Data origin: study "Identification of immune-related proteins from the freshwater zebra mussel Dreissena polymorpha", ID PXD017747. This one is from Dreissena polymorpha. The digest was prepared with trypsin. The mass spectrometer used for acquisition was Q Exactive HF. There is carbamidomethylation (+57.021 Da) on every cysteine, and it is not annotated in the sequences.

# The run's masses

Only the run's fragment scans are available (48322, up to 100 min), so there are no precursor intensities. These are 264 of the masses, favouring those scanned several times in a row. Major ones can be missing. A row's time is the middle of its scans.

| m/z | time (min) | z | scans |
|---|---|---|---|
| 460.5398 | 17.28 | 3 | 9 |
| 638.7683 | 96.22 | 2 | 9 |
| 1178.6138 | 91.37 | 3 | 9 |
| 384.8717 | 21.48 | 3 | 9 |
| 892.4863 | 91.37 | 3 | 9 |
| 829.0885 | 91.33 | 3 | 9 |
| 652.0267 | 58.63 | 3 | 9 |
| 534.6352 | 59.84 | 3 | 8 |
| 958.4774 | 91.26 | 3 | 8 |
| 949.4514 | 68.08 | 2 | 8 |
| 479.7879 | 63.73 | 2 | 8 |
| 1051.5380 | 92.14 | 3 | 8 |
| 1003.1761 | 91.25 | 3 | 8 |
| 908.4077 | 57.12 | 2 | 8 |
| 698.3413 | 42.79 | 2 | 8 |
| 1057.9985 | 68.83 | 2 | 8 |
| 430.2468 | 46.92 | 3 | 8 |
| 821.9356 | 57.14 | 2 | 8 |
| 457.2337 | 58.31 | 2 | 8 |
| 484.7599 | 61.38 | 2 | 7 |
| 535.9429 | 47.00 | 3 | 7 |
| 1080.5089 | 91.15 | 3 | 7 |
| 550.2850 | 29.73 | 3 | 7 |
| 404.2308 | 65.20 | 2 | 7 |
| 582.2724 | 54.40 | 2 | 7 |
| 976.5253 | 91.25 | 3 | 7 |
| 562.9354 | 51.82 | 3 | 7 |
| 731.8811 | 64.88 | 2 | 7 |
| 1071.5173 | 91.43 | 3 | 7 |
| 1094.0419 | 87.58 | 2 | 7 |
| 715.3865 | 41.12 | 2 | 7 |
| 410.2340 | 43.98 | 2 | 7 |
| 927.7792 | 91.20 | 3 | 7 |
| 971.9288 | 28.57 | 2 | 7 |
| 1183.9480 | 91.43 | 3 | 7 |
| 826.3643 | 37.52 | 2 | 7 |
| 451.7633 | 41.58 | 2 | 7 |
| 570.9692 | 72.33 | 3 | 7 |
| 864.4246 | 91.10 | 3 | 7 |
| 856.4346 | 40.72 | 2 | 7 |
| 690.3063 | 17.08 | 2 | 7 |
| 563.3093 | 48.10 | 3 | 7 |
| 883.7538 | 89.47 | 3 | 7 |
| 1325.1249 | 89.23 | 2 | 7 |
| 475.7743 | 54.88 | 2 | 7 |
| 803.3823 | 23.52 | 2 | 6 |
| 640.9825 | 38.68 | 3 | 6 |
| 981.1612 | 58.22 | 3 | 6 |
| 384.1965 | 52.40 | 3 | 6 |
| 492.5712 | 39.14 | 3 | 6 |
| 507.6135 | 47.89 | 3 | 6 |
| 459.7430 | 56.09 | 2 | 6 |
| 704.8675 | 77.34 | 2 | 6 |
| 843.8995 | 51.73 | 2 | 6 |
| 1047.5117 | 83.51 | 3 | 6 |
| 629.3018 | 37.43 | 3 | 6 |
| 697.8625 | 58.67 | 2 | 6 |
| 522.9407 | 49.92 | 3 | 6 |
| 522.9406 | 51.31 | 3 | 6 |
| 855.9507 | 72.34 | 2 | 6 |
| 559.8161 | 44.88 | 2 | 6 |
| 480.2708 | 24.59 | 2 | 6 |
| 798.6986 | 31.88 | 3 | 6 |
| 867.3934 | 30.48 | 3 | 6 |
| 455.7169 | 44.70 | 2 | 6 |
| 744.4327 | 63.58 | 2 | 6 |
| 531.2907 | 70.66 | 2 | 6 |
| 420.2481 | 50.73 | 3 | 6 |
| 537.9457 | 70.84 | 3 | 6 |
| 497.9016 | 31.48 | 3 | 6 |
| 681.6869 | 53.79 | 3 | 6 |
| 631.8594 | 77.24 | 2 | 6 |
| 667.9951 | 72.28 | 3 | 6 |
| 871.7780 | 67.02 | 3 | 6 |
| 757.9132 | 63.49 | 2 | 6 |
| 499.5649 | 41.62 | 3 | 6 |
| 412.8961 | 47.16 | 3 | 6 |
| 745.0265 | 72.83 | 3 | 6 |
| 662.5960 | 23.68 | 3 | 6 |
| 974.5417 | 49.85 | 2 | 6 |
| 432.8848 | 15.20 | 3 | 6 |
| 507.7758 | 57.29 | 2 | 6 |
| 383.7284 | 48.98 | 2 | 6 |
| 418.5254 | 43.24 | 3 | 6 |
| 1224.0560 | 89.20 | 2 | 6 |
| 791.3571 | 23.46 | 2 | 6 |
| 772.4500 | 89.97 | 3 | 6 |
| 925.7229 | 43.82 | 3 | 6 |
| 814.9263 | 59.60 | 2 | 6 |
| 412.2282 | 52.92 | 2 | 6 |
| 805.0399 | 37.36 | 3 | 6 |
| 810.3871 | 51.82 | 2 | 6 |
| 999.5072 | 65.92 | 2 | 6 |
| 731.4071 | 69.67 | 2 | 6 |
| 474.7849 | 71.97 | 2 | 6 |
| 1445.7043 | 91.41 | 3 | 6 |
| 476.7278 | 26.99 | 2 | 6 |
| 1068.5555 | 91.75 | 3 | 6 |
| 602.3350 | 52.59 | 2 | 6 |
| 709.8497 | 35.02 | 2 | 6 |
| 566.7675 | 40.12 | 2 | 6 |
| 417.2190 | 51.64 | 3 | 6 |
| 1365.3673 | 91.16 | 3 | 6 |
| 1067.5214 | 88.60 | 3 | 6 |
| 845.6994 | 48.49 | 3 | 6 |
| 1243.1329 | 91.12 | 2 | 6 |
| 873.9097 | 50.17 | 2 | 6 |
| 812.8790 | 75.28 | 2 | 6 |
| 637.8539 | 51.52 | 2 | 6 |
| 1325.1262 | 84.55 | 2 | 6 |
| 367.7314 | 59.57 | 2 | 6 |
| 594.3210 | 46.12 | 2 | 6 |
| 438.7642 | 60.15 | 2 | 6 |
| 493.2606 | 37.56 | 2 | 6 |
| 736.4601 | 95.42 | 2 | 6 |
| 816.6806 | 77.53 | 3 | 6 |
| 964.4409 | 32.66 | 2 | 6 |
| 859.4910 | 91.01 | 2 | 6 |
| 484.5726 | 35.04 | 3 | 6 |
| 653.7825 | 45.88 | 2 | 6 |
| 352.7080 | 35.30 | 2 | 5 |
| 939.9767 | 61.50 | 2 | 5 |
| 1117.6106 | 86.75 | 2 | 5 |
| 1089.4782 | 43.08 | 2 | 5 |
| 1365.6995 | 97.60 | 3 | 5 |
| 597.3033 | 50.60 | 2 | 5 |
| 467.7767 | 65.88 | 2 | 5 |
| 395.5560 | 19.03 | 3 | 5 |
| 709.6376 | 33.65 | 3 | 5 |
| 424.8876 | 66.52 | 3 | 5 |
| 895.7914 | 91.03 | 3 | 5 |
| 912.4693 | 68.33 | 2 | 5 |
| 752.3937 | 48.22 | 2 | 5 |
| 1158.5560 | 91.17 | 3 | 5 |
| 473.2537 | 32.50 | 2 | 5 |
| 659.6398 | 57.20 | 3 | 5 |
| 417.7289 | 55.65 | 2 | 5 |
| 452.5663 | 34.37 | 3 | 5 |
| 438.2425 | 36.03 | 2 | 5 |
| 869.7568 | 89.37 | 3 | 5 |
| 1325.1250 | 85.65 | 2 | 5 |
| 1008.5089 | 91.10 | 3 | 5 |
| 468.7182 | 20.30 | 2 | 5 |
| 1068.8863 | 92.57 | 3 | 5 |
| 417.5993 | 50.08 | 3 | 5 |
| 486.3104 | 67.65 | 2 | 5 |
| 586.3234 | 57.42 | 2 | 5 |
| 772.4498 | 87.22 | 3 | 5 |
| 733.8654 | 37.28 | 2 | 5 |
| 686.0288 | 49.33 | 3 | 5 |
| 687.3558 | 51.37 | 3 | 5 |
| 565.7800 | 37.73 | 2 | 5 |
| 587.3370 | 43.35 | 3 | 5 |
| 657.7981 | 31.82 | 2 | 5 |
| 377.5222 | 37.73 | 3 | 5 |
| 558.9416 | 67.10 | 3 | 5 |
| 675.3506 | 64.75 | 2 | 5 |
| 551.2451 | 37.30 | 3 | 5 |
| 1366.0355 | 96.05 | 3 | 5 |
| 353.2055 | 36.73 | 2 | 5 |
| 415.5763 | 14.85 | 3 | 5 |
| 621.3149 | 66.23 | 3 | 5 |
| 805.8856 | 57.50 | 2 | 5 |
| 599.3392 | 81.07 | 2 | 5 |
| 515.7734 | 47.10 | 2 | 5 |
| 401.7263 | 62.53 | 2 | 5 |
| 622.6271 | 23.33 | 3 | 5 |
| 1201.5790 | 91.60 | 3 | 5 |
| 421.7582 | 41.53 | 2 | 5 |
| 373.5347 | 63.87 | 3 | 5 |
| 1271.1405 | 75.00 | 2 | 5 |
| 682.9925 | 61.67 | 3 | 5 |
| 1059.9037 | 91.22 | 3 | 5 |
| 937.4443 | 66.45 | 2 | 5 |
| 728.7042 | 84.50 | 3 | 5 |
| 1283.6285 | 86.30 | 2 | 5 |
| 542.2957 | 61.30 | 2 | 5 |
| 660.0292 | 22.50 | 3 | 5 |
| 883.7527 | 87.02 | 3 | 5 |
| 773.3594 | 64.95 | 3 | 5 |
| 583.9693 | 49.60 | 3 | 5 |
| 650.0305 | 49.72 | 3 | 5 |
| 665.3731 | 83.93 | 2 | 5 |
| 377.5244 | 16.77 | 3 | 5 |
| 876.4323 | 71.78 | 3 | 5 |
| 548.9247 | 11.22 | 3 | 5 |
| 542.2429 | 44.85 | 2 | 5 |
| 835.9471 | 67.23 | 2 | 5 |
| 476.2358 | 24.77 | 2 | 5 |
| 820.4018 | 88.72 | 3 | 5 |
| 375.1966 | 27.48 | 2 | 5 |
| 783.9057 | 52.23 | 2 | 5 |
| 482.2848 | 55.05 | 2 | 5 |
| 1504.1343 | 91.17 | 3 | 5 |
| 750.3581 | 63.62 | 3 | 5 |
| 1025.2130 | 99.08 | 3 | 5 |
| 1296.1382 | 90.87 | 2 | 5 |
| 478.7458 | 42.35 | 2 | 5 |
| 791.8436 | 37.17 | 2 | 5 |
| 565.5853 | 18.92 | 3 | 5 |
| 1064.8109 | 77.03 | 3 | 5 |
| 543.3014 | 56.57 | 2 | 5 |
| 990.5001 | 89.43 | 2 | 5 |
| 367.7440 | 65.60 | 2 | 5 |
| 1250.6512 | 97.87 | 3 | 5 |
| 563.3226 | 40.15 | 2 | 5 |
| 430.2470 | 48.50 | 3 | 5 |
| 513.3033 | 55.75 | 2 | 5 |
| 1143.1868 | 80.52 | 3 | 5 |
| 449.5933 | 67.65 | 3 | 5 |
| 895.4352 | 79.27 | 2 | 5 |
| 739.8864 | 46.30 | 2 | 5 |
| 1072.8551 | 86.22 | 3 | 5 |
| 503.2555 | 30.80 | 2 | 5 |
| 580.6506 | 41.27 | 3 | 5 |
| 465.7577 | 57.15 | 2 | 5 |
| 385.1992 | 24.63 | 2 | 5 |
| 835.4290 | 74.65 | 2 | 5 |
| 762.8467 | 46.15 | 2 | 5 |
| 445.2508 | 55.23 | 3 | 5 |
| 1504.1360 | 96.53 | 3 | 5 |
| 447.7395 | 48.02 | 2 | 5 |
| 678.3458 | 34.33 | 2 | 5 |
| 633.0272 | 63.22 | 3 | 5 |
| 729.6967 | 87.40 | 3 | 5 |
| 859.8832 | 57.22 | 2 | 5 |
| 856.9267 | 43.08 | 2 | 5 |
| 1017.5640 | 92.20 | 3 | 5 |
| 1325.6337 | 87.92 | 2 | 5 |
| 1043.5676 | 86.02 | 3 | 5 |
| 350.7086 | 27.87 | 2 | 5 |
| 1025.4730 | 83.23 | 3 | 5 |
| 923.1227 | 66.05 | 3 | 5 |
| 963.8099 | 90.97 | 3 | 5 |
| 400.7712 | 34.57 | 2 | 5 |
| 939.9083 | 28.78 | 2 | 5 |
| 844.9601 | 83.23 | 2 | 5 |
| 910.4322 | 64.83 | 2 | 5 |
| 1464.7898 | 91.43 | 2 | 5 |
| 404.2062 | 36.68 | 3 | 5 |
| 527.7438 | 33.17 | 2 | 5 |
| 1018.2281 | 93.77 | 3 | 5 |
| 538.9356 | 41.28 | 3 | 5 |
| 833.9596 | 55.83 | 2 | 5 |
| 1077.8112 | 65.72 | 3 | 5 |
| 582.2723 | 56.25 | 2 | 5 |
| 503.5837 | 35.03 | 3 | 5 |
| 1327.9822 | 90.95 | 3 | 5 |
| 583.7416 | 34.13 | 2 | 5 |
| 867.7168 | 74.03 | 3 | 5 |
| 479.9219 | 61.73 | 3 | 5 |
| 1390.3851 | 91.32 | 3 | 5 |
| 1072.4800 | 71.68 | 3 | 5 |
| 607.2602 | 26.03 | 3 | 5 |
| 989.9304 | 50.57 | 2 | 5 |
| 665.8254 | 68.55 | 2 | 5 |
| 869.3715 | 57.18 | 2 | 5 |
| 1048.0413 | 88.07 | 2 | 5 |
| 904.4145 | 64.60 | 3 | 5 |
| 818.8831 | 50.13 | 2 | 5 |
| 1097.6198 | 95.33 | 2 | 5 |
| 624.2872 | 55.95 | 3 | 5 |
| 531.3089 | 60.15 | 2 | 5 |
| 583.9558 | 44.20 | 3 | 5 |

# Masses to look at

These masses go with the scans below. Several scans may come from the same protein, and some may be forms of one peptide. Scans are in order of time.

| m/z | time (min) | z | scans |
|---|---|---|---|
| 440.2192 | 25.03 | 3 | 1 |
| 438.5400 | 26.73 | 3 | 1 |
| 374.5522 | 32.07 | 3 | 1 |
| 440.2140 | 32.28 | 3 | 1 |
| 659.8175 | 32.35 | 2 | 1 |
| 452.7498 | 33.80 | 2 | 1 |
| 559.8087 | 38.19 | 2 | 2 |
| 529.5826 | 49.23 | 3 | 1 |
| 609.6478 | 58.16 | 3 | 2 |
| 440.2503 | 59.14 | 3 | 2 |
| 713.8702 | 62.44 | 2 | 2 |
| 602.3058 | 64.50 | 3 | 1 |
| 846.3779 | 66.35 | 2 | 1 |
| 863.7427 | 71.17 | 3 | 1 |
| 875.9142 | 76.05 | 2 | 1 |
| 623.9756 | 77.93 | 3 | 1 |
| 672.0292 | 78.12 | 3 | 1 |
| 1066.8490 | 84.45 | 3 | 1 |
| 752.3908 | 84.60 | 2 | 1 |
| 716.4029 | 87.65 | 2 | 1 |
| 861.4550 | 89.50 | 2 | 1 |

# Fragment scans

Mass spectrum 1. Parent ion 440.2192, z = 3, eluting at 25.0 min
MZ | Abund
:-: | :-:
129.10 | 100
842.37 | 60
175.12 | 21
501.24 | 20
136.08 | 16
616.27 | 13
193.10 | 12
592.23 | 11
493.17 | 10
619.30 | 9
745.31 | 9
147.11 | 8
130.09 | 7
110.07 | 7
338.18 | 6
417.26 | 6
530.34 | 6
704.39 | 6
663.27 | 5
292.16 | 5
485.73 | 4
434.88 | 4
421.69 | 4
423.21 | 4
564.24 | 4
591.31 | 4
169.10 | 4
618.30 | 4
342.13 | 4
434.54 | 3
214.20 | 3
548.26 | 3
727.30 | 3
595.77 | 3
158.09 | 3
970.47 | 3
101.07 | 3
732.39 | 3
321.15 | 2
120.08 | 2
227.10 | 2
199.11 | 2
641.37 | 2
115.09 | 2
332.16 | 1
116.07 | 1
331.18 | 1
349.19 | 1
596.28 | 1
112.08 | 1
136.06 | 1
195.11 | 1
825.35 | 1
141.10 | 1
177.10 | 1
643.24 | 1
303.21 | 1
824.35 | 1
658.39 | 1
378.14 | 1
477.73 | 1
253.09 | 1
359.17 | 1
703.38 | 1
Peak labels: 175.12: y1+ +R, 338.18: y2+ +Y, 501.24: y3+ +Y, 616.27: y4+ +D, 745.31: y5+ +E, 842.37: y6+ +P, 421.69: y6++, 970.47: y7+ +K, 485.73: y7++, 595.77: y9++ +GY, 349.19: b3+ +KGY, 158.09: y1-NH3+, 321.15: y2-NH3+, 727.30: y5-H2O+, 824.35: y6-H2O+, 169.10: b2-NH3+, 331.18: b3-H2O+, 332.16: b3-NH3+, 434.54: p-NH3+++, 199.11: PE-CO internal, 227.10: PE internal, 292.16: YK internal, 342.13: PED internal, 136.08: imm(Y), 434.88: p-NH3+++ iso1, 825.35: y6-H2O+ iso1
Sequence: KGYKPEDYYR
Probability: 99%

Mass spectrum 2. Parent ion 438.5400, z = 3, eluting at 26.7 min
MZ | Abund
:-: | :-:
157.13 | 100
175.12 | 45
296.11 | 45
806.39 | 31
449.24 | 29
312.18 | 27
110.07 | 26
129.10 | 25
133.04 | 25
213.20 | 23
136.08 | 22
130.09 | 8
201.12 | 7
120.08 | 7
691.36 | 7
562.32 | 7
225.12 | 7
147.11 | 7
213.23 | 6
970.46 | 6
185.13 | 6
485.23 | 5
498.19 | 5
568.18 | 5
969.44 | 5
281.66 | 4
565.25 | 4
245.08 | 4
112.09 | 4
Peak labels: 175.12: y1+ +R, 312.18: y2+ +H, 449.24: y3+ +H, 225.12: y3++, 562.32: y4+ +L, 281.66: y4++, 691.36: y5+ +E, 806.39: y6+ +D, 969.44: y7+ +Y, 485.23: y7++, 565.25: y8++ +C, 185.13: b2+ +AI, 157.13: a2+, 245.08: DE internal, 110.07: imm(H), 112.09: imm(R-NH3), 133.04: imm(C(cam)), 136.08: imm(Y)
Sequence: AICYDELHHR
Probability: 99%

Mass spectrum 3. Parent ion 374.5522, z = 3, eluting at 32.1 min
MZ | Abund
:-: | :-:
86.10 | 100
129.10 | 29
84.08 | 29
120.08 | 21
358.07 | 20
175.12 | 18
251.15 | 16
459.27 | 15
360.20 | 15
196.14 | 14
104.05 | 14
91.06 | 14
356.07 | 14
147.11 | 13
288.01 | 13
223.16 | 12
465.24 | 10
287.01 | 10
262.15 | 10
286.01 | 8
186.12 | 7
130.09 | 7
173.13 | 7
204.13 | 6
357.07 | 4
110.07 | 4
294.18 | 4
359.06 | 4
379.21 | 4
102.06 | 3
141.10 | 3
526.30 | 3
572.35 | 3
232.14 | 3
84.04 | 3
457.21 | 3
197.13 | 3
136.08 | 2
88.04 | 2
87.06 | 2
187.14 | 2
Peak labels: 175.12: y1+ +R, 232.14: y2+ +G, 360.20: y3+ +Q, 459.27: y4+ +V, 572.35: y5+ +I, 251.15: b2+ +HI, 223.16: a2+, 84.04: imm(Q-NH3), 86.10: imm(L/I), 110.07: imm(H)
Sequence: HIPTTIVQGR
Probability: 99%

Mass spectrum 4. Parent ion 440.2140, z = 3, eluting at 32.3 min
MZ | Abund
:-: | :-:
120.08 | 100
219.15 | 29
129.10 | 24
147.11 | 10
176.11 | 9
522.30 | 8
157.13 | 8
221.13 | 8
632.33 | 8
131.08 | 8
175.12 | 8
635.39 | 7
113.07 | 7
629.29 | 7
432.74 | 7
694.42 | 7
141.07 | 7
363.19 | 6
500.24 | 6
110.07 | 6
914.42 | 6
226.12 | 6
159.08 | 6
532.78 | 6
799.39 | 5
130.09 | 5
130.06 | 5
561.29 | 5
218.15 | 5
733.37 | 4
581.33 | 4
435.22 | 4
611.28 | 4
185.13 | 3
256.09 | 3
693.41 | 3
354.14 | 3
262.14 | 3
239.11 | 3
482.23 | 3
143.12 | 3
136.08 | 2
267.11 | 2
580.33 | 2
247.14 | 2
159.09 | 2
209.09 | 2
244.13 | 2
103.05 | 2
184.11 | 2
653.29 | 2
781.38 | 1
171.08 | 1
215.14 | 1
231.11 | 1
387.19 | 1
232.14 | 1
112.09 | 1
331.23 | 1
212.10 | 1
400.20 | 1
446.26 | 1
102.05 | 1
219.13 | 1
Peak labels: 147.11: y1+ +K, 262.14: y2+ +D, 363.19: y3+ +T, 500.24: y4+ +H, 629.29: y5+ +E, 799.39: y7+ +GI, 400.20: y7++, 914.42: y8+ +D, 247.14: b2+ +FV, 129.10: y1-H2O+, 130.09: y1-NH3+, 244.13: y2-H2O+, 482.23: y4-H2O+, 611.28: y5-H2O+, 781.38: y7-H2O+, 219.15: a2+, 131.08: GT-CO internal, 141.07: GT-H2O internal, 159.08: GT internal, 239.11: HT internal, 267.11: EH internal, 354.14: HTD internal, 387.19: TDGI internal, 102.05: imm(E), 110.07: imm(H), 120.08: imm(F)
Sequence: FVGTDGIEHTDK
Probability: 99%

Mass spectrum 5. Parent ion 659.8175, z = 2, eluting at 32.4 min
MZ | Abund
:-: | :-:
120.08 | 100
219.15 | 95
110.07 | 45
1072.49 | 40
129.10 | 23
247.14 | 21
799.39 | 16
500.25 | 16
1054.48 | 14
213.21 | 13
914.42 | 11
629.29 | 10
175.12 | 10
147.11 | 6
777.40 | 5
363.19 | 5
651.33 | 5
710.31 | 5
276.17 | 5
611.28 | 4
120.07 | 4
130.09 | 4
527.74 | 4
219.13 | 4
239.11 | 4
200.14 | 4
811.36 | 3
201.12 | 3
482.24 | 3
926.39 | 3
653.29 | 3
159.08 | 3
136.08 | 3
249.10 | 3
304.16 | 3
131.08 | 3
The same neutral mass as scan 4, in a different charge state and at about the same time. Recurring here: scan 4's b2+, y1+, y3+, y4+, y5+, y7+ and y8+.
Peak labels: 147.11: y1+ +K, 363.19: y3+ +TD, 500.25: y4+ +H, 629.29: y5+ +E, 799.39: y7+ +GI, 914.42: y8+ +D, 1072.49: y10+ +GT, 247.14: b2+ +FV, 304.16: b3+ +G, 129.10: y1-H2O+, 130.09: y1-NH3+, 482.24: y4-H2O+, 611.28: y5-H2O+, 1054.48: y10-H2O+, 527.74: y10-H2O++, 219.15: a2+, 276.17: a3+, 131.08: GT-CO internal, 159.08: GT internal, 239.11: HT internal, 110.07: imm(H), 120.08: imm(F)
Sequence: FVGTDGIEHTDK
Probability: 99%

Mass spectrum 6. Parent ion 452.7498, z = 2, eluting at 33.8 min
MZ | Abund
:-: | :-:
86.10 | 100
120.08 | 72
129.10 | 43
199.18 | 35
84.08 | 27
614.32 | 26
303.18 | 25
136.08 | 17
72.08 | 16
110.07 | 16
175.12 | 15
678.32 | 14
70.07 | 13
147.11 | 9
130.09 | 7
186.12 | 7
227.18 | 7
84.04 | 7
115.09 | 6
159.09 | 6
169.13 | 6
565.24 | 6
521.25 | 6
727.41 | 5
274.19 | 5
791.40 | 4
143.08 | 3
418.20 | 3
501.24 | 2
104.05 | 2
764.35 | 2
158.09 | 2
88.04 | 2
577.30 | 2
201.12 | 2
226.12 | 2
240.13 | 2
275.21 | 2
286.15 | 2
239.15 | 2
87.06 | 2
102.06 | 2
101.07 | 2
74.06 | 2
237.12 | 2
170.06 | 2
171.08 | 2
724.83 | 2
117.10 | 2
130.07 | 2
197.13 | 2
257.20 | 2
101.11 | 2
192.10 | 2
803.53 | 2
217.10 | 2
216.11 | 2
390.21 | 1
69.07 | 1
Peak labels: 175.12: y1+ +R, 303.18: y2+ +Q, 418.20: y3+ +D, 565.24: y4+ +M(+15.99), 678.32: y5+ +L, 791.40: y6+ +I, 227.18: b2+ +II, 158.09: y1-NH3+, 286.15: y2-NH3+, 501.24: y4-CH4SO+, 614.32: y5-CH4SO+, 727.41: y6-CH4SO+, 199.18: a2+, 84.04: imm(Q-NH3), 86.10: imm(L/I), 88.04: imm(D), 101.07: imm(Q), 104.05: imm(M)
Sequence: IILM(+15.99)DQR
Probability: 99%

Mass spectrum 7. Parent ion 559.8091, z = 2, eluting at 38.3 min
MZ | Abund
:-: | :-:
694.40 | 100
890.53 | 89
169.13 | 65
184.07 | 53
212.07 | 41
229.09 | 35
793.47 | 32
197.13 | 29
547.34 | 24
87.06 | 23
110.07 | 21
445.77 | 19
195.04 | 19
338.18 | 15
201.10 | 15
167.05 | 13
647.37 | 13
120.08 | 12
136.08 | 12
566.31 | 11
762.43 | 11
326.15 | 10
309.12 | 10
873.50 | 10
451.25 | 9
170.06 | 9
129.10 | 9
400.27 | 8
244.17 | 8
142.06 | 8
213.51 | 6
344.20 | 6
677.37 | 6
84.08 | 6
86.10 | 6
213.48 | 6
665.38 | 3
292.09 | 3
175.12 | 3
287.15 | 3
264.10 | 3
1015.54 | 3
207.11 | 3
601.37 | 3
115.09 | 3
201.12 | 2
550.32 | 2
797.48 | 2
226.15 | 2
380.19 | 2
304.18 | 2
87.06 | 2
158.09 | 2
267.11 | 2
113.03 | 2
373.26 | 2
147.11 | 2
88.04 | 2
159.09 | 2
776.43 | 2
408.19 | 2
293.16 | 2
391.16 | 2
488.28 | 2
Peak labels: 147.11: y1+ +K, 244.17: y2+ +P, 400.27: y3+ +R, 547.34: y4+ +F, 694.40: y5+ +F, 793.47: y6+ +V, 890.53: y7+ +P, 445.77: y7++, 229.09: b2+ +NN, 326.15: b3+ +P, 129.10: y1-H2O+, 677.37: y5-NH3+, 873.50: y7-NH3+, 212.07: b2-NH3+, 309.12: b3-NH3+, 408.19: b4-NH3+, 87.06: a1+, 201.10: a2+, 169.13: PV-CO internal, 197.13: PV internal, 304.18: FR internal, 344.20: PVF internal, 451.25: FFR internal, 550.32: VFFR internal, 647.37: PVFFR internal, 84.08: imm(K-NH3), 120.08: imm(F)
Sequence: NNPVFFRPK
Probability: 99%

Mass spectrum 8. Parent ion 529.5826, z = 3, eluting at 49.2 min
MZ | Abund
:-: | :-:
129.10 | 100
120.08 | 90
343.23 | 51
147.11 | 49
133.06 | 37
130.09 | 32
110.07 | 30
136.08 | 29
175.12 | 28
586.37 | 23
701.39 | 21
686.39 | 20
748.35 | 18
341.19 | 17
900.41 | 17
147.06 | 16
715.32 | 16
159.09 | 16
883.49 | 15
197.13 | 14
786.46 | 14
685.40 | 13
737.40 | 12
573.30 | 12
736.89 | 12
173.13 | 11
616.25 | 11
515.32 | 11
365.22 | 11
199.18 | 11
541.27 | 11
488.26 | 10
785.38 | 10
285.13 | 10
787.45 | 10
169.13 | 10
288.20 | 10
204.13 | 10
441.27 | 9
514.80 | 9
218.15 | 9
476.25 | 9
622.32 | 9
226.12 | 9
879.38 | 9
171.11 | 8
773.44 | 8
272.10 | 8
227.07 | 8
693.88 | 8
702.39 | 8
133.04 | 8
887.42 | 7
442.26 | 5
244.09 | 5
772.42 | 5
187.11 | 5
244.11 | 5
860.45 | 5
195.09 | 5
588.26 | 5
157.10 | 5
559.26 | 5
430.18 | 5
Peak labels: 147.11: y1+ +K, 218.15: y2+ +A, 365.22: y3+ +F, 622.32: y5+ +EQ, 785.38: y6+ +Y, 900.41: y7+ +D, 244.09: b2+ +DQ, 129.10: y1-H2O+, 130.09: y1-NH3+, 476.25: y4-NH3+, 227.07: b2-NH3+, 120.08: imm(F), 136.08: imm(Y)
Sequence: DQSDKIDYEQFAK
Probability: 99%

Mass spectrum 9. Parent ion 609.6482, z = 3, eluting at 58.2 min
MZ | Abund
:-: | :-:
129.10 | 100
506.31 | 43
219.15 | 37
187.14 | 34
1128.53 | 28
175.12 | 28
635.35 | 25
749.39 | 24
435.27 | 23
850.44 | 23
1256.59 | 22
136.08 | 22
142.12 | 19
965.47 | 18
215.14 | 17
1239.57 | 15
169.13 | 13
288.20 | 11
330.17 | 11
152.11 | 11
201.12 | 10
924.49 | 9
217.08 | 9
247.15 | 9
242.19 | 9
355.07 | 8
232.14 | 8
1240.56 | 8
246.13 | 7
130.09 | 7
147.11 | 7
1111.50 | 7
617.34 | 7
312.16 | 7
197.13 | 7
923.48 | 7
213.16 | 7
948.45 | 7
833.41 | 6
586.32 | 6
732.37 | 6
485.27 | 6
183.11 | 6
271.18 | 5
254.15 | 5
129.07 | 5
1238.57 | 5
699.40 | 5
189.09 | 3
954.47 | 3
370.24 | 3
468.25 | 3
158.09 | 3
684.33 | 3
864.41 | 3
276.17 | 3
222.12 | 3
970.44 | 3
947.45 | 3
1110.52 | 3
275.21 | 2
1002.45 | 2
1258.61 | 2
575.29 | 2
Peak labels: 175.12: y1+ +R, 288.20: y2+ +L, 435.27: y3+ +F, 506.31: y4+ +A, 635.35: y5+ +E, 749.39: y6+ +N, 850.44: y7+ +T, 965.47: y8+ +D, 1128.53: y9+ +Y, 1256.59: y10+ +Q, 215.14: b2+ +LT, 330.17: b3+ +D, 699.40: b6+ +LKQ, 158.09: y1-NH3+, 271.18: y2-NH3+, 617.34: y5-H2O+, 732.37: y6-NH3+, 833.41: y7-NH3+, 947.45: y8-H2O+, 948.45: y8-NH3+, 1110.52: y9-H2O+, 1111.50: y9-NH3+, 1238.57: y10-H2O+, 1239.57: y10-NH3+, 684.33: y11-NH3++, 197.13: b2-H2O+, 312.16: b3-H2O+, 187.14: a2+, 189.09: TD-CO internal, 217.08: TD internal, 242.19: LK internal, 370.24: LKQ internal, 485.27: DLKQ internal, 136.08: imm(Y)
Sequence: LTDLKQYDTNEAFLR
Probability: 99%

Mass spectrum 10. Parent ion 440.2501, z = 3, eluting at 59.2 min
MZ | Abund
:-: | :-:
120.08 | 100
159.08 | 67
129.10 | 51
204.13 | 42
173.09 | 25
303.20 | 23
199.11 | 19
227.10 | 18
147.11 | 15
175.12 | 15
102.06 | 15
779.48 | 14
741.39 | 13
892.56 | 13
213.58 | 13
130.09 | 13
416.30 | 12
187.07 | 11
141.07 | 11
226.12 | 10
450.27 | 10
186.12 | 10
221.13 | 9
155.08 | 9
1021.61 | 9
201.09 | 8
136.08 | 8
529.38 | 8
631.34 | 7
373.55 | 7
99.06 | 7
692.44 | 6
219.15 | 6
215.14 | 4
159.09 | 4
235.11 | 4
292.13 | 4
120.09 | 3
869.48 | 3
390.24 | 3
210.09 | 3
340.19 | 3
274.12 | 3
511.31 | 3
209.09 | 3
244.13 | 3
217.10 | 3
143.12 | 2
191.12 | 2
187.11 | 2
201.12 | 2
Peak labels: 175.12: y1+ +R, 416.30: y3+ +LK, 529.38: y4+ +L, 692.44: y5+ +Y, 779.48: y6+ +S, 390.24: y6++, 892.56: y7+ +L, 1021.61: y8+ +E, 511.31: y8++, 373.55: y9+++ +P, 201.09: b2+ +AE, 173.09: a2+, 102.06: imm(E), 136.08: imm(Y)
Sequence: AEPELSYLLKR
Probability: 99%

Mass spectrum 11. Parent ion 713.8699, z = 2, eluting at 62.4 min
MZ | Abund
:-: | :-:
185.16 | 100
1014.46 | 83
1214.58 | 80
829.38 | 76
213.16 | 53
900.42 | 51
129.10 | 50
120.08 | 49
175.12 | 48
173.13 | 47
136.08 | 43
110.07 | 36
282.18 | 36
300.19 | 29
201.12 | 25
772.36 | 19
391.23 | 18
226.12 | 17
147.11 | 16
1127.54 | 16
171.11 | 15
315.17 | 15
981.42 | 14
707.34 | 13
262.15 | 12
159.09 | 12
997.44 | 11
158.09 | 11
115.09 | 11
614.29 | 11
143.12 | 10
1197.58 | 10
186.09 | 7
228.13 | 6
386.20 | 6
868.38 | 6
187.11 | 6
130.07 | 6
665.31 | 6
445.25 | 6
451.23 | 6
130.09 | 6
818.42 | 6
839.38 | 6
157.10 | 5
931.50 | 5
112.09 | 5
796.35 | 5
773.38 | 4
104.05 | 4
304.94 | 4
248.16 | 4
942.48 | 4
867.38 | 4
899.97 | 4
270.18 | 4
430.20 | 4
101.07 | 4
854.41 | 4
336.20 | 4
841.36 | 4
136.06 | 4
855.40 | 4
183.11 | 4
Peak labels: 175.12: y1+ +R, 451.23: y3+ +FE, 614.29: y4+ +Y, 772.36: y6+ +GT, 829.38: y7+ +G, 900.42: y8+ +A, 1014.46: y9+ +N, 1127.54: y10+ +L, 1214.58: y11+ +S, 213.16: b2+ +IV, 300.19: b3+ +S, 158.09: y1-NH3+, 997.44: y9-NH3+, 282.18: b3-H2O+, 185.16: a2+, 173.13: SL-CO internal, 183.11: SL-H2O internal, 186.09: NA internal, 187.11: VS internal, 201.12: SL internal, 228.13: LN internal, 315.17: SLN internal, 386.20: SLNA internal, 112.09: imm(R-NH3), 120.08: imm(F), 136.08: imm(Y)
Sequence: IVSLNAGGTYFER
Probability: 99%

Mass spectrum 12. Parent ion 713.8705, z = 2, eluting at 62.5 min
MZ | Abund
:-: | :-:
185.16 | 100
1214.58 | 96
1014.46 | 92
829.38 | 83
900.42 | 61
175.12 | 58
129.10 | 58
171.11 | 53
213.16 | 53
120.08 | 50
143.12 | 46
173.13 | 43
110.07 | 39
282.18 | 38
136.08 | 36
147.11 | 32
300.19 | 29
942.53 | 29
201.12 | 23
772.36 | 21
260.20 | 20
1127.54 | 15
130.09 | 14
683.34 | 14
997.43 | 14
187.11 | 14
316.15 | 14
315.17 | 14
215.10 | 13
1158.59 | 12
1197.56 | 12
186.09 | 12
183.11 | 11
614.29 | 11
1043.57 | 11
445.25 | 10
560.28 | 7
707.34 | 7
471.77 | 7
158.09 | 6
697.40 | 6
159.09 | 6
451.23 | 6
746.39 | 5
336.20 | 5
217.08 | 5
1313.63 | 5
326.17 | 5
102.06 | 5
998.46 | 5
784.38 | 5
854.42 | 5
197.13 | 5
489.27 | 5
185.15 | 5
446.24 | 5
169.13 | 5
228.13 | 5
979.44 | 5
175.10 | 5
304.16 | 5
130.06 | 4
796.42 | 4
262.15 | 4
Same precursor as scan 11 and at about the same time. The peaks in common include that scan's y3+, y4+, y6+, y7+, y8+, y9+, y10+ and y11+.
Peak labels: 175.12: y1+ +R, 304.16: y2+ +E, 451.23: y3+ +F, 614.29: y4+ +Y, 772.36: y6+ +GT, 829.38: y7+ +G, 900.42: y8+ +A, 1014.46: y9+ +N, 1127.54: y10+ +L, 1214.58: y11+ +S, 1313.63: y12+ +V, 213.16: b2+ +IV, 300.19: b3+ +S, 158.09: y1-NH3+, 997.43: y9-NH3+, 1197.56: y11-NH3+, 282.18: b3-H2O+, 796.42: b9-NH3+, 185.16: a2+, 173.13: SL-CO internal, 183.11: SL-H2O internal, 186.09: NA internal, 187.11: VS internal, 201.12: SL internal, 228.13: LN internal, 315.17: SLN internal, 102.06: imm(E), 120.08: imm(F), 136.08: imm(Y)
Sequence: IVSLNAGGTYFER
Probability: 99%

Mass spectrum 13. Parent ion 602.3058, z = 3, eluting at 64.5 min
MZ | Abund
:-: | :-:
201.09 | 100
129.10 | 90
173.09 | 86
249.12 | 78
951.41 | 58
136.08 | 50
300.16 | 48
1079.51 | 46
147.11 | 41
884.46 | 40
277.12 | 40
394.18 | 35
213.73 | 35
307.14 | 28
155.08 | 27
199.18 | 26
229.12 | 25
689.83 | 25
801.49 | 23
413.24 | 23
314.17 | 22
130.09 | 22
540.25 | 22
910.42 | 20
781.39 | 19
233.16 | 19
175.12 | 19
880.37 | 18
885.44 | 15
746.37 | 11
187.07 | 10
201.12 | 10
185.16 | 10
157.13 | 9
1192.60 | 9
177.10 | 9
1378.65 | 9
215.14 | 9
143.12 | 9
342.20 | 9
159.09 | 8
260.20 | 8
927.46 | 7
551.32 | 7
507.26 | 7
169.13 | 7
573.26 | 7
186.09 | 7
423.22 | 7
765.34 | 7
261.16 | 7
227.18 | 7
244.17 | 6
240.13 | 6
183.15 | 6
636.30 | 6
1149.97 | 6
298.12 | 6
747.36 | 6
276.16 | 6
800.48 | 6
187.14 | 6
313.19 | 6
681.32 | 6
Peak labels: 147.11: y1+ +K, 307.14: y2+ +C, 394.18: y3+ +S, 507.26: y4+ +L, 636.30: y5+ +E, 765.34: y6+ +E, 880.37: y7+ +D, 951.41: y8+ +A, 1079.51: y9+ +K, 540.25: y9++, 1192.60: y10+ +I, 1378.65: y12+ +DA, 689.83: y12++, 746.37: y13++ +I, 201.09: b2+ +AE, 314.17: b3+ +I, 129.10: y1-H2O+, 130.09: y1-NH3+, 681.32: y12-NH3++, 173.09: a2+, 187.07: DA internal, 199.18: II-CO internal, 201.12: LS internal, 227.18: II internal, 229.12: ID internal, 300.16: IDA internal, 342.20: IID internal, 413.24: IIDA internal
Sequence: AEIIDAIKADEELSCK
Probability: 99%

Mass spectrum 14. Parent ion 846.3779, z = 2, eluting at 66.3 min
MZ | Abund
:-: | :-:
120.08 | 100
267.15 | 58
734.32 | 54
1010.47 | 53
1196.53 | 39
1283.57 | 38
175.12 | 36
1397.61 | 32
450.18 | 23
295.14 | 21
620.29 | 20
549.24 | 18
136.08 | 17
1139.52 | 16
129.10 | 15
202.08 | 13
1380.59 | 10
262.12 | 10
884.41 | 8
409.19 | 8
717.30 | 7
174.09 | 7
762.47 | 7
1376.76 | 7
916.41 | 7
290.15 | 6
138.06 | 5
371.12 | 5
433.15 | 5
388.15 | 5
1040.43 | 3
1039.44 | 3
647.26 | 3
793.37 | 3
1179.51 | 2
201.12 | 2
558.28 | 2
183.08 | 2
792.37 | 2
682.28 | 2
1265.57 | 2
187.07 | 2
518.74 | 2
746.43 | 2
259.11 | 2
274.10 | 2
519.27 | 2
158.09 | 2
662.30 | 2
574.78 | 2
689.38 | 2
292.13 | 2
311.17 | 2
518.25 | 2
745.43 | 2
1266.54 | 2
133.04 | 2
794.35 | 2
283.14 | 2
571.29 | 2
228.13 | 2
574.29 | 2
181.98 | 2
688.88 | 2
Peak labels: 175.12: y1+ +R, 290.15: y2+ +D, 450.18: y3+ +C, 549.24: y4+ +V, 620.29: y5+ +A, 734.32: y6+ +N, 1010.47: y8+ +YI, 1139.52: y9+ +E, 1196.53: y10+ +G, 1283.57: y11+ +S, 1397.61: y12+ +N, 295.14: b2+ +FF, 409.19: b3+ +N, 682.28: b6+ +SGE, 158.09: y1-NH3+, 433.15: y3-NH3+, 717.30: y6-NH3+, 1179.51: y10-NH3+, 1266.54: y11-NH3+, 1380.59: y12-NH3+, 267.15: a2+, 174.09: NS-CO internal, 187.07: GE internal, 202.08: NS internal, 228.13: IN internal, 259.11: NSG internal, 262.12: FN internal, 274.10: SGE internal, 388.15: NSGE internal, 120.08: imm(F), 133.04: imm(C(cam)), 136.08: imm(Y)
Sequence: FFNSGEYINAVCDR
Probability: 99%

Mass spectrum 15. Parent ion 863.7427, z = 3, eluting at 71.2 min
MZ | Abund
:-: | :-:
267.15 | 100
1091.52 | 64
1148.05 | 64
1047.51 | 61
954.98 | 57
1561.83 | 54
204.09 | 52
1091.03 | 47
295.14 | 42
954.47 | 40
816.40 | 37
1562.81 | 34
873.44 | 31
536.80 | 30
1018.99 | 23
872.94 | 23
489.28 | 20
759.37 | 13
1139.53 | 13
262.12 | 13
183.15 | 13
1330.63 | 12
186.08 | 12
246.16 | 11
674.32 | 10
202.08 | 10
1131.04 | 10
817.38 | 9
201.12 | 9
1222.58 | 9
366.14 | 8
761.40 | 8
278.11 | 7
Peak labels: 489.28: y4+, 536.80: y9++, 674.32: y11++ +CD, 759.37: y13++ +AV, 816.40: y14++ +N, 872.94: y15++ +I, 954.47: y16++ +Y, 1018.99: y17++ +E, 1047.51: y18++ +G, 1091.03: y19++ +S, 1148.05: y20++ +N, 295.14: b2+ +FF, 1330.63: y11-NH3+, 1139.53: y20-NH3++, 267.15: a2+, 201.12: IS internal, 202.08: NS internal, 262.12: FN internal, 873.44: y15++ iso1, 954.98: y16++ iso1
Sequence: FFNSGEYINAVCDRNLAENISR
Probability: 99%

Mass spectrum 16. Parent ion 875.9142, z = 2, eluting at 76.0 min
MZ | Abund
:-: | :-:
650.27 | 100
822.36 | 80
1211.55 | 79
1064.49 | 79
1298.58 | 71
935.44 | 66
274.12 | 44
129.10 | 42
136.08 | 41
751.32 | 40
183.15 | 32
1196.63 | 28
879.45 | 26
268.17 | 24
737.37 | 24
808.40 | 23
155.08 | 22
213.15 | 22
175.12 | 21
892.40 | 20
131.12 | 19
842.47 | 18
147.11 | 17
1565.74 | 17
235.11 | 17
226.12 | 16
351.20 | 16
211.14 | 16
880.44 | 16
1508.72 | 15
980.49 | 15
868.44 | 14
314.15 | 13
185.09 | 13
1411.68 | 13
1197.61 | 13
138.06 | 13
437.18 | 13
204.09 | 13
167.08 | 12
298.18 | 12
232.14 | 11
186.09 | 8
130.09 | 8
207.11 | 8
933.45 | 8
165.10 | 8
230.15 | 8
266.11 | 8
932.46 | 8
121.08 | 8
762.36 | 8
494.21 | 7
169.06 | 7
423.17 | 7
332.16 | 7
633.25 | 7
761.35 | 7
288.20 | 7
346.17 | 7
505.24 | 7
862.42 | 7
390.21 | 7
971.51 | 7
Peak labels: 175.12: y1+ +R, 650.27: y5+, 751.32: y6+ +T, 822.36: y7+ +A, 935.44: y8+ +L, 1064.49: y9+ +E, 1211.55: y10+ +F, 1298.58: y11+ +S, 1411.68: y12+ +L, 1508.72: y13+ +P, 1565.74: y14+ +G, 186.09: b2+ +GQ, 633.25: y5-NH3+, 169.06: b2-NH3+, 155.08: GP internal, 183.15: PL-CO internal, 207.11: SF-CO internal, 211.14: PL internal, 235.11: SF internal, 268.17: GPL internal, 298.18: PLS internal
Sequence: GQGPLSFELATPMSCR
Probability: 99%

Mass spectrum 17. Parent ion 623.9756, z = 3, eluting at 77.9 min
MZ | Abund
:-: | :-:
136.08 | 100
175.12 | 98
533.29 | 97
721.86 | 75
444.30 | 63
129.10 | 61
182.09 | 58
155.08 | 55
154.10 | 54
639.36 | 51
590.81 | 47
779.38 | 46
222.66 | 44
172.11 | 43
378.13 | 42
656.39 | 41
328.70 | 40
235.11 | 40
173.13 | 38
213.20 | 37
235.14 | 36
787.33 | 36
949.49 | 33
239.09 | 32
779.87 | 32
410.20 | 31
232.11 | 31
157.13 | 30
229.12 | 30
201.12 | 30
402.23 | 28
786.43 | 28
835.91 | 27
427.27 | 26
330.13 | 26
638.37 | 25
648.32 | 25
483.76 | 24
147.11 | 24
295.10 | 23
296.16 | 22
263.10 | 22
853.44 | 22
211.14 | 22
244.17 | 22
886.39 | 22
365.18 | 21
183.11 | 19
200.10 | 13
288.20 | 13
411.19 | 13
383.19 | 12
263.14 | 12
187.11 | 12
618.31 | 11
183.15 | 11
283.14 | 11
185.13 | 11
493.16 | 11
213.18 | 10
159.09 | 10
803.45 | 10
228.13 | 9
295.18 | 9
Peak labels: 175.12: y1+ +R, 444.30: y3+ +LR, 222.66: y3++, 656.39: y5+ +PD, 328.70: y5++, 803.45: y6+ +F, 402.23: y6++, 483.76: y7++ +Y, 533.29: y8++ +V, 590.81: y9++ +D, 648.32: y10++ +D, 721.86: y11++ +F, 779.38: y12++ +D, 835.91: y13++ +L, 200.10: b2+ +QA, 427.27: y3-NH3+, 638.37: y5-H2O+, 639.36: y5-NH3+, 786.43: y6-NH3+, 949.49: y7-NH3+, 182.09: b2-H2O+, 295.18: b3-H2O+, 296.16: b3-NH3+, 410.20: b4-H2O+, 411.19: b4-NH3+, 787.33: b7-H2O+, 886.39: b8-H2O+, 172.11: a2+, 618.31: p-NH3+++, 157.13: AL-CO internal, 185.13: AL internal, 201.12: LD-CO internal, 229.12: LD internal, 235.11: DF-CO internal, 235.14: VY-CO internal, 263.10: DF internal, 263.14: VY internal, 330.13: DDV internal, 378.13: DFD internal, 493.16: DFDD internal, 136.08: imm(Y)
Sequence: QALDFDDVYFPDLRR
Probability: 99%

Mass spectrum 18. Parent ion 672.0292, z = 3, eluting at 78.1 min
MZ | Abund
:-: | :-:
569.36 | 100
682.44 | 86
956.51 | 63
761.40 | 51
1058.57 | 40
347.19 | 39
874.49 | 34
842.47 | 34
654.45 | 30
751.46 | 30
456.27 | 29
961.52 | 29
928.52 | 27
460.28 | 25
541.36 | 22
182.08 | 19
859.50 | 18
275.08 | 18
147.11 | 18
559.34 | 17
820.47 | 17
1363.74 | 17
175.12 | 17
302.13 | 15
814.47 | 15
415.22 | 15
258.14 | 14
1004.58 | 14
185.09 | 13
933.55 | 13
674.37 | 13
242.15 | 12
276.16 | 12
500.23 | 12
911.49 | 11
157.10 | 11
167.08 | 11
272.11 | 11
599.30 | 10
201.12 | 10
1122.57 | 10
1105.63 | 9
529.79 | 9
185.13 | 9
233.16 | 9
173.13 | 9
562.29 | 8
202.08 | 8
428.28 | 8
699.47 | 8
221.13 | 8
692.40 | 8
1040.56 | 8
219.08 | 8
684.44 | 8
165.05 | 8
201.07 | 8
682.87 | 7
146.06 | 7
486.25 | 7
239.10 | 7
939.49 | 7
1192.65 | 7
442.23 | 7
Peak labels: 147.11: y1+ +K, 276.16: y2+ +E, 347.19: y3+ +A, 460.28: y4+ +I, 559.34: y5+ +V, 674.37: y6+ +D, 761.40: y7+ +S, 874.49: y8+ +L, 961.52: y9+ +S, 1058.57: y10+ +P, 529.79: y10++, 456.27: b3+ +RWL, 569.36: b4+ +L, 682.44: b5+ +L, 842.47: b6+ +C, 956.51: b7+ +N, 258.14: y2-H2O+, 1040.56: y10-H2O+, 939.49: b7-NH3+, 562.29: b9-NH3++, 428.28: a3+, 541.36: a4+, 654.45: a5+, 814.47: a6+, 928.52: a7+, 157.10: PS-CO internal, 167.08: PS-H2O internal, 173.13: SL-CO internal, 185.09: PS internal, 185.13: IA internal, 201.12: SL internal, 275.08: CN internal, 302.13: SDV internal, 415.22: LSDV internal, 500.23: PSLSD internal, 599.30: PSLSDV internal
Sequence: RWLLLCNPSLSDVIAEK
Probability: 99%
Probably mixed in: MSATFIGNSTAIQELFKR [z=3] - 175.12: y1+, 219.08: b2+, 692.40: y5+, 820.47: y6+, 933.55: y7+, 1004.58: y8+, 1363.74: y12+

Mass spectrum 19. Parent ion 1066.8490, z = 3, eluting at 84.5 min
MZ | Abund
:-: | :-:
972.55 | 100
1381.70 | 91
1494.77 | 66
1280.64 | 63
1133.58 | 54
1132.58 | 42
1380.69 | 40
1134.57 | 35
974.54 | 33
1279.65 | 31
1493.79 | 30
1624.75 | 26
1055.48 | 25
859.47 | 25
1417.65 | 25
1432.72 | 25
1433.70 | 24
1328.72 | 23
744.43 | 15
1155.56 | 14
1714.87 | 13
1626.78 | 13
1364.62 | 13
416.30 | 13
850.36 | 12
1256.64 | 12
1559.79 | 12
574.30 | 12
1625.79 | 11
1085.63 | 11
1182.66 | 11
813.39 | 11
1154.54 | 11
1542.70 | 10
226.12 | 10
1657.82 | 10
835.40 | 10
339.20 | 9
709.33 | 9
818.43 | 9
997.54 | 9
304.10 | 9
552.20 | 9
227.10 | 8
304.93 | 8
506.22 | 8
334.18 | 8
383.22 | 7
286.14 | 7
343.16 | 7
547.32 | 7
Peak labels: 416.30: y3+ +KIR, 744.43: y6+ +NVD, 859.47: y7+ +D, 972.55: y8+ +L, 1085.63: y9+ +I, 1328.72: y11+ +GW, 1542.70: y25++, 850.36: b6+
Sequence: IECHYFVNGGWFETEGWILDNVDKIR selected as M+1
Probability: 85%
Could also be: IECHYFVN(+0.98)GGWFETEGWILDNVDKIR - 5%

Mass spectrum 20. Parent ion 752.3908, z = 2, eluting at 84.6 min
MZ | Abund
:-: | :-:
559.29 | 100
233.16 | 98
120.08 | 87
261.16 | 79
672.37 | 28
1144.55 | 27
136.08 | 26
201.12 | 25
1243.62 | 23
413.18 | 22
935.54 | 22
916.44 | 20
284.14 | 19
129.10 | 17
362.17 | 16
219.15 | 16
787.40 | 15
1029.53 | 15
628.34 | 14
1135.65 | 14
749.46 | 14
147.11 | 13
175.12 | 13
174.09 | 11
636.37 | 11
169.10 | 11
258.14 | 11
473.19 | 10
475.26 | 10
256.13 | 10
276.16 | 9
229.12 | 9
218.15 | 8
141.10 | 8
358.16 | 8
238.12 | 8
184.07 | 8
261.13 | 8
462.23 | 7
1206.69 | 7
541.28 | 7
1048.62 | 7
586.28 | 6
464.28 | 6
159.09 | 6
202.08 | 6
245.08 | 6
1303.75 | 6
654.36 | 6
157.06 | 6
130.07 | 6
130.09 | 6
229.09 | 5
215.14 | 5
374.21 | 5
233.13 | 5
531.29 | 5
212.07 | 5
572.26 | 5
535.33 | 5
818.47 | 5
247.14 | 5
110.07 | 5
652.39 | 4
Peak labels: 147.11: y1+ +K, 276.16: y2+ +E, 462.23: y3+ +W, 559.29: y4+ +P, 672.37: y5+ +L, 787.40: y6+ +D, 916.44: y7+ +E, 1029.53: y8+ +I, 1144.55: y9+ +D, 1243.62: y10+ +V, 261.16: b2+ +IF, 475.26: b4+ +VD, 129.10: y1-H2O+, 130.09: y1-NH3+, 258.14: y2-H2O+, 541.28: y4-H2O+, 654.36: y5-H2O+, 233.16: a2+, 201.12: DI-CO internal, 219.15: FV-CO internal, 229.12: DI internal, 245.08: ED internal, 247.14: FV internal, 284.14: PW internal, 358.16: DIE internal, 362.17: FVD internal, 413.18: PWE internal, 473.19: DIED internal, 120.08: imm(F), 159.09: imm(W)
Sequence: IFVDIEDLPWEK
Probability: 99%

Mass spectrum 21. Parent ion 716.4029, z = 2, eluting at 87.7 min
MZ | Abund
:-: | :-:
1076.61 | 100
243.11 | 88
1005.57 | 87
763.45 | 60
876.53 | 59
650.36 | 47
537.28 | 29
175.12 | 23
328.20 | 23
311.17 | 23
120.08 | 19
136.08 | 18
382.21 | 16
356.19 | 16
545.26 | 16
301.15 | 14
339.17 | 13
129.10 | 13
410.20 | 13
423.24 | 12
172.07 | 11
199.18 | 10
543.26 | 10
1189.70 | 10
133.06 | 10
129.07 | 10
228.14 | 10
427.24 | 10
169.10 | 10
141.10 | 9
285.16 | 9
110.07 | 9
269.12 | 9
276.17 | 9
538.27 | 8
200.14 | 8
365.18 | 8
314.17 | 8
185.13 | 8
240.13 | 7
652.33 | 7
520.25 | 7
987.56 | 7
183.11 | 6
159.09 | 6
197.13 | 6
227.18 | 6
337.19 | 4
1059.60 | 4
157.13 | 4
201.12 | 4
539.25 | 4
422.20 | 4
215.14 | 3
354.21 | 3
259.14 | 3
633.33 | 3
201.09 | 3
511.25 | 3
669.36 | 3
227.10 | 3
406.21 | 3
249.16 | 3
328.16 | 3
Peak labels: 175.12: y1+ +R, 276.17: y2+ +T, 423.24: y3+ +F, 537.28: y4+ +N, 650.36: y5+ +I, 763.45: y6+ +L, 876.53: y7+ +L, 1005.57: y8+ +E, 1076.61: y9+ +A, 1189.70: y10+ +L, 129.07: b2+ +AG, 243.11: b3+ +N, 356.19: b4+ +L, 669.36: b7+ +AEL, 259.14: y2-NH3+, 406.21: y3-NH3+, 520.25: y4-NH3+, 633.33: y5-NH3+, 987.56: y8-H2O+, 339.17: b4-NH3+, 410.20: b5-NH3+, 539.25: b6-NH3+, 652.33: b7-NH3+, 328.20: a4+, 157.13: LA-CO internal, 172.07: GN internal, 185.13: LA internal, 199.18: LL-CO internal, 200.14: NL-CO internal, 201.09: AE internal, 227.18: LL internal, 228.14: NL internal, 285.16: GNL internal, 314.17: LAE internal, 120.08: imm(F)
Sequence: AGNLAELLINFTR
Probability: 99%

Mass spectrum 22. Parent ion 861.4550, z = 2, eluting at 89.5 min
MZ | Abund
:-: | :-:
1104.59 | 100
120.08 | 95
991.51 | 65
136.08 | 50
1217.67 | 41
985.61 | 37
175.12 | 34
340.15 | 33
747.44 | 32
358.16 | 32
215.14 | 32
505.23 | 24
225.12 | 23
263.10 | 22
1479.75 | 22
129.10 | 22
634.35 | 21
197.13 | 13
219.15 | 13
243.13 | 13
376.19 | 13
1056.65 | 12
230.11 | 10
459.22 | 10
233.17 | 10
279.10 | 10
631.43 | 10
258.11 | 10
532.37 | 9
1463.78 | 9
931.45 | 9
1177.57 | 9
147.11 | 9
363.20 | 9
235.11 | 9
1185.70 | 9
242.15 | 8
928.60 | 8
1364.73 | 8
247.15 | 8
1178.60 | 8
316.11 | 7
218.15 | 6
Peak labels: no ion series assigned
Sequence: unknown

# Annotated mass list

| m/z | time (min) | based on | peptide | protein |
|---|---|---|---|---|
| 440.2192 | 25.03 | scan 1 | KGYKPEDYYR | Alpha-1,4 glucan phosphorylase (A0A9D4KVJ3) |
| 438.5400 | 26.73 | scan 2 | AICYDELHHR | Uncharacterized protein (A0A9D4KM63) |
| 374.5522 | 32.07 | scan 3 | HIPTTIVQGR | Proline iminopeptidase (A0A9D4HFD0) |
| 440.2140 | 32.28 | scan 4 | FVGTDGIEHTDK | Sema domain-containing protein (A0A9D4K3P0) |
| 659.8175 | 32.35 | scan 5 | FVGTDGIEHTDK | Sema domain-containing protein (A0A9D4K3P0) |
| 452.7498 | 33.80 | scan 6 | IILM(+15.99)DQR | Proline iminopeptidase (A0A9D4HFD0) |
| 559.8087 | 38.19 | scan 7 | NNPVFFRPK | Sema domain-containing protein (A0A9D4K3P0) |
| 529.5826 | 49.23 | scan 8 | DQSDKIDYEQFAK | EF-hand domain-containing protein (A0A9D3YXX2) |
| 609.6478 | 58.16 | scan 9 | LTDLKQYDTNEAFLR | Alpha-1,4 glucan phosphorylase (A0A9D4KVJ3) |
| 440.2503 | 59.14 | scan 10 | AEPELSYLLKR | EF-hand domain-containing protein (A0A9D3YXX2) |
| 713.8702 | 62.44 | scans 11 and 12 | IVSLNAGGTYFER | Uncharacterized protein (A0A9D4IU72) |
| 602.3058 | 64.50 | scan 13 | AEIIDAIKADEELSCK | EF-hand domain-containing protein (A0A9D3YXX2) |
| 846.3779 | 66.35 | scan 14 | FFNSGEYINAVCDR | Alpha-1,4 glucan phosphorylase (A0A9D4KVJ3) |
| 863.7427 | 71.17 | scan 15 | FFNSGEYINAVCDRNLAENISR | Alpha-1,4 glucan phosphorylase (A0A9D4KVJ3) |
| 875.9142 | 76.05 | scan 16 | GQGPLSFELATPMSCR | Uncharacterized protein (A0A9D4IU72) |
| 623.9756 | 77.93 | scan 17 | QALDFDDVYFPDLRR | VWFA domain-containing protein (A0A9D4KCK5) |
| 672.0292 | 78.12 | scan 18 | RWLLLCNPSLSDVIAEK | Alpha-1,4 glucan phosphorylase (A0A9D4KVJ3) |
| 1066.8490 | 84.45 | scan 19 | IECHYFVNGGWFETEGWILDNVDKIR selected as M+1 | Proline iminopeptidase (A0A9D4HFD0) |
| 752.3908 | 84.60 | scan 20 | IFVDIEDLPWEK | Alpha-1,4 glucan phosphorylase (A0A9D4KVJ3) |
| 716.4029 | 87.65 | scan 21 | AGNLAELLINFTR | EF-hand domain-containing protein (A0A9D3YXX2) |
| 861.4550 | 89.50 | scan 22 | unassigned | - |

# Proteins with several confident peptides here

- Scans 1, 9, 14, 15, 18 and 20: 6 peptides of Alpha-1,4 glucan phosphorylase (DPMN_089212, A0A9D4KVJ3). These scans cover residues 260-281, 356-367, 494-510, 522-536 and 728-737 of its 773 residues.
- Scans 3, 6 and 19: 3 peptides of Proline iminopeptidase (DPMN_057837, A0A9D4HFD0). These scans cover residues 93-99 and 259-294 of its 345 residues.
- Scans 4, 5 and 7: 2 peptides of Sema domain-containing protein (DPMN_105722, A0A9D4K3P0). These scans cover residues 58-78 of its 236 residues.
- Scans 8, 10, 13 and 21: 4 peptides of EF-hand domain-containing protein (DPMN_067769, A0A9D3YXX2). These scans cover residues 5-15 and 182-223 of its 231 residues.
- Scans 11, 12 and 16: 2 peptides of Uncharacterized protein (DPMN_163188, A0A9D4IU72). These scans cover residues 133-148 and 186-198 of its 243 residues.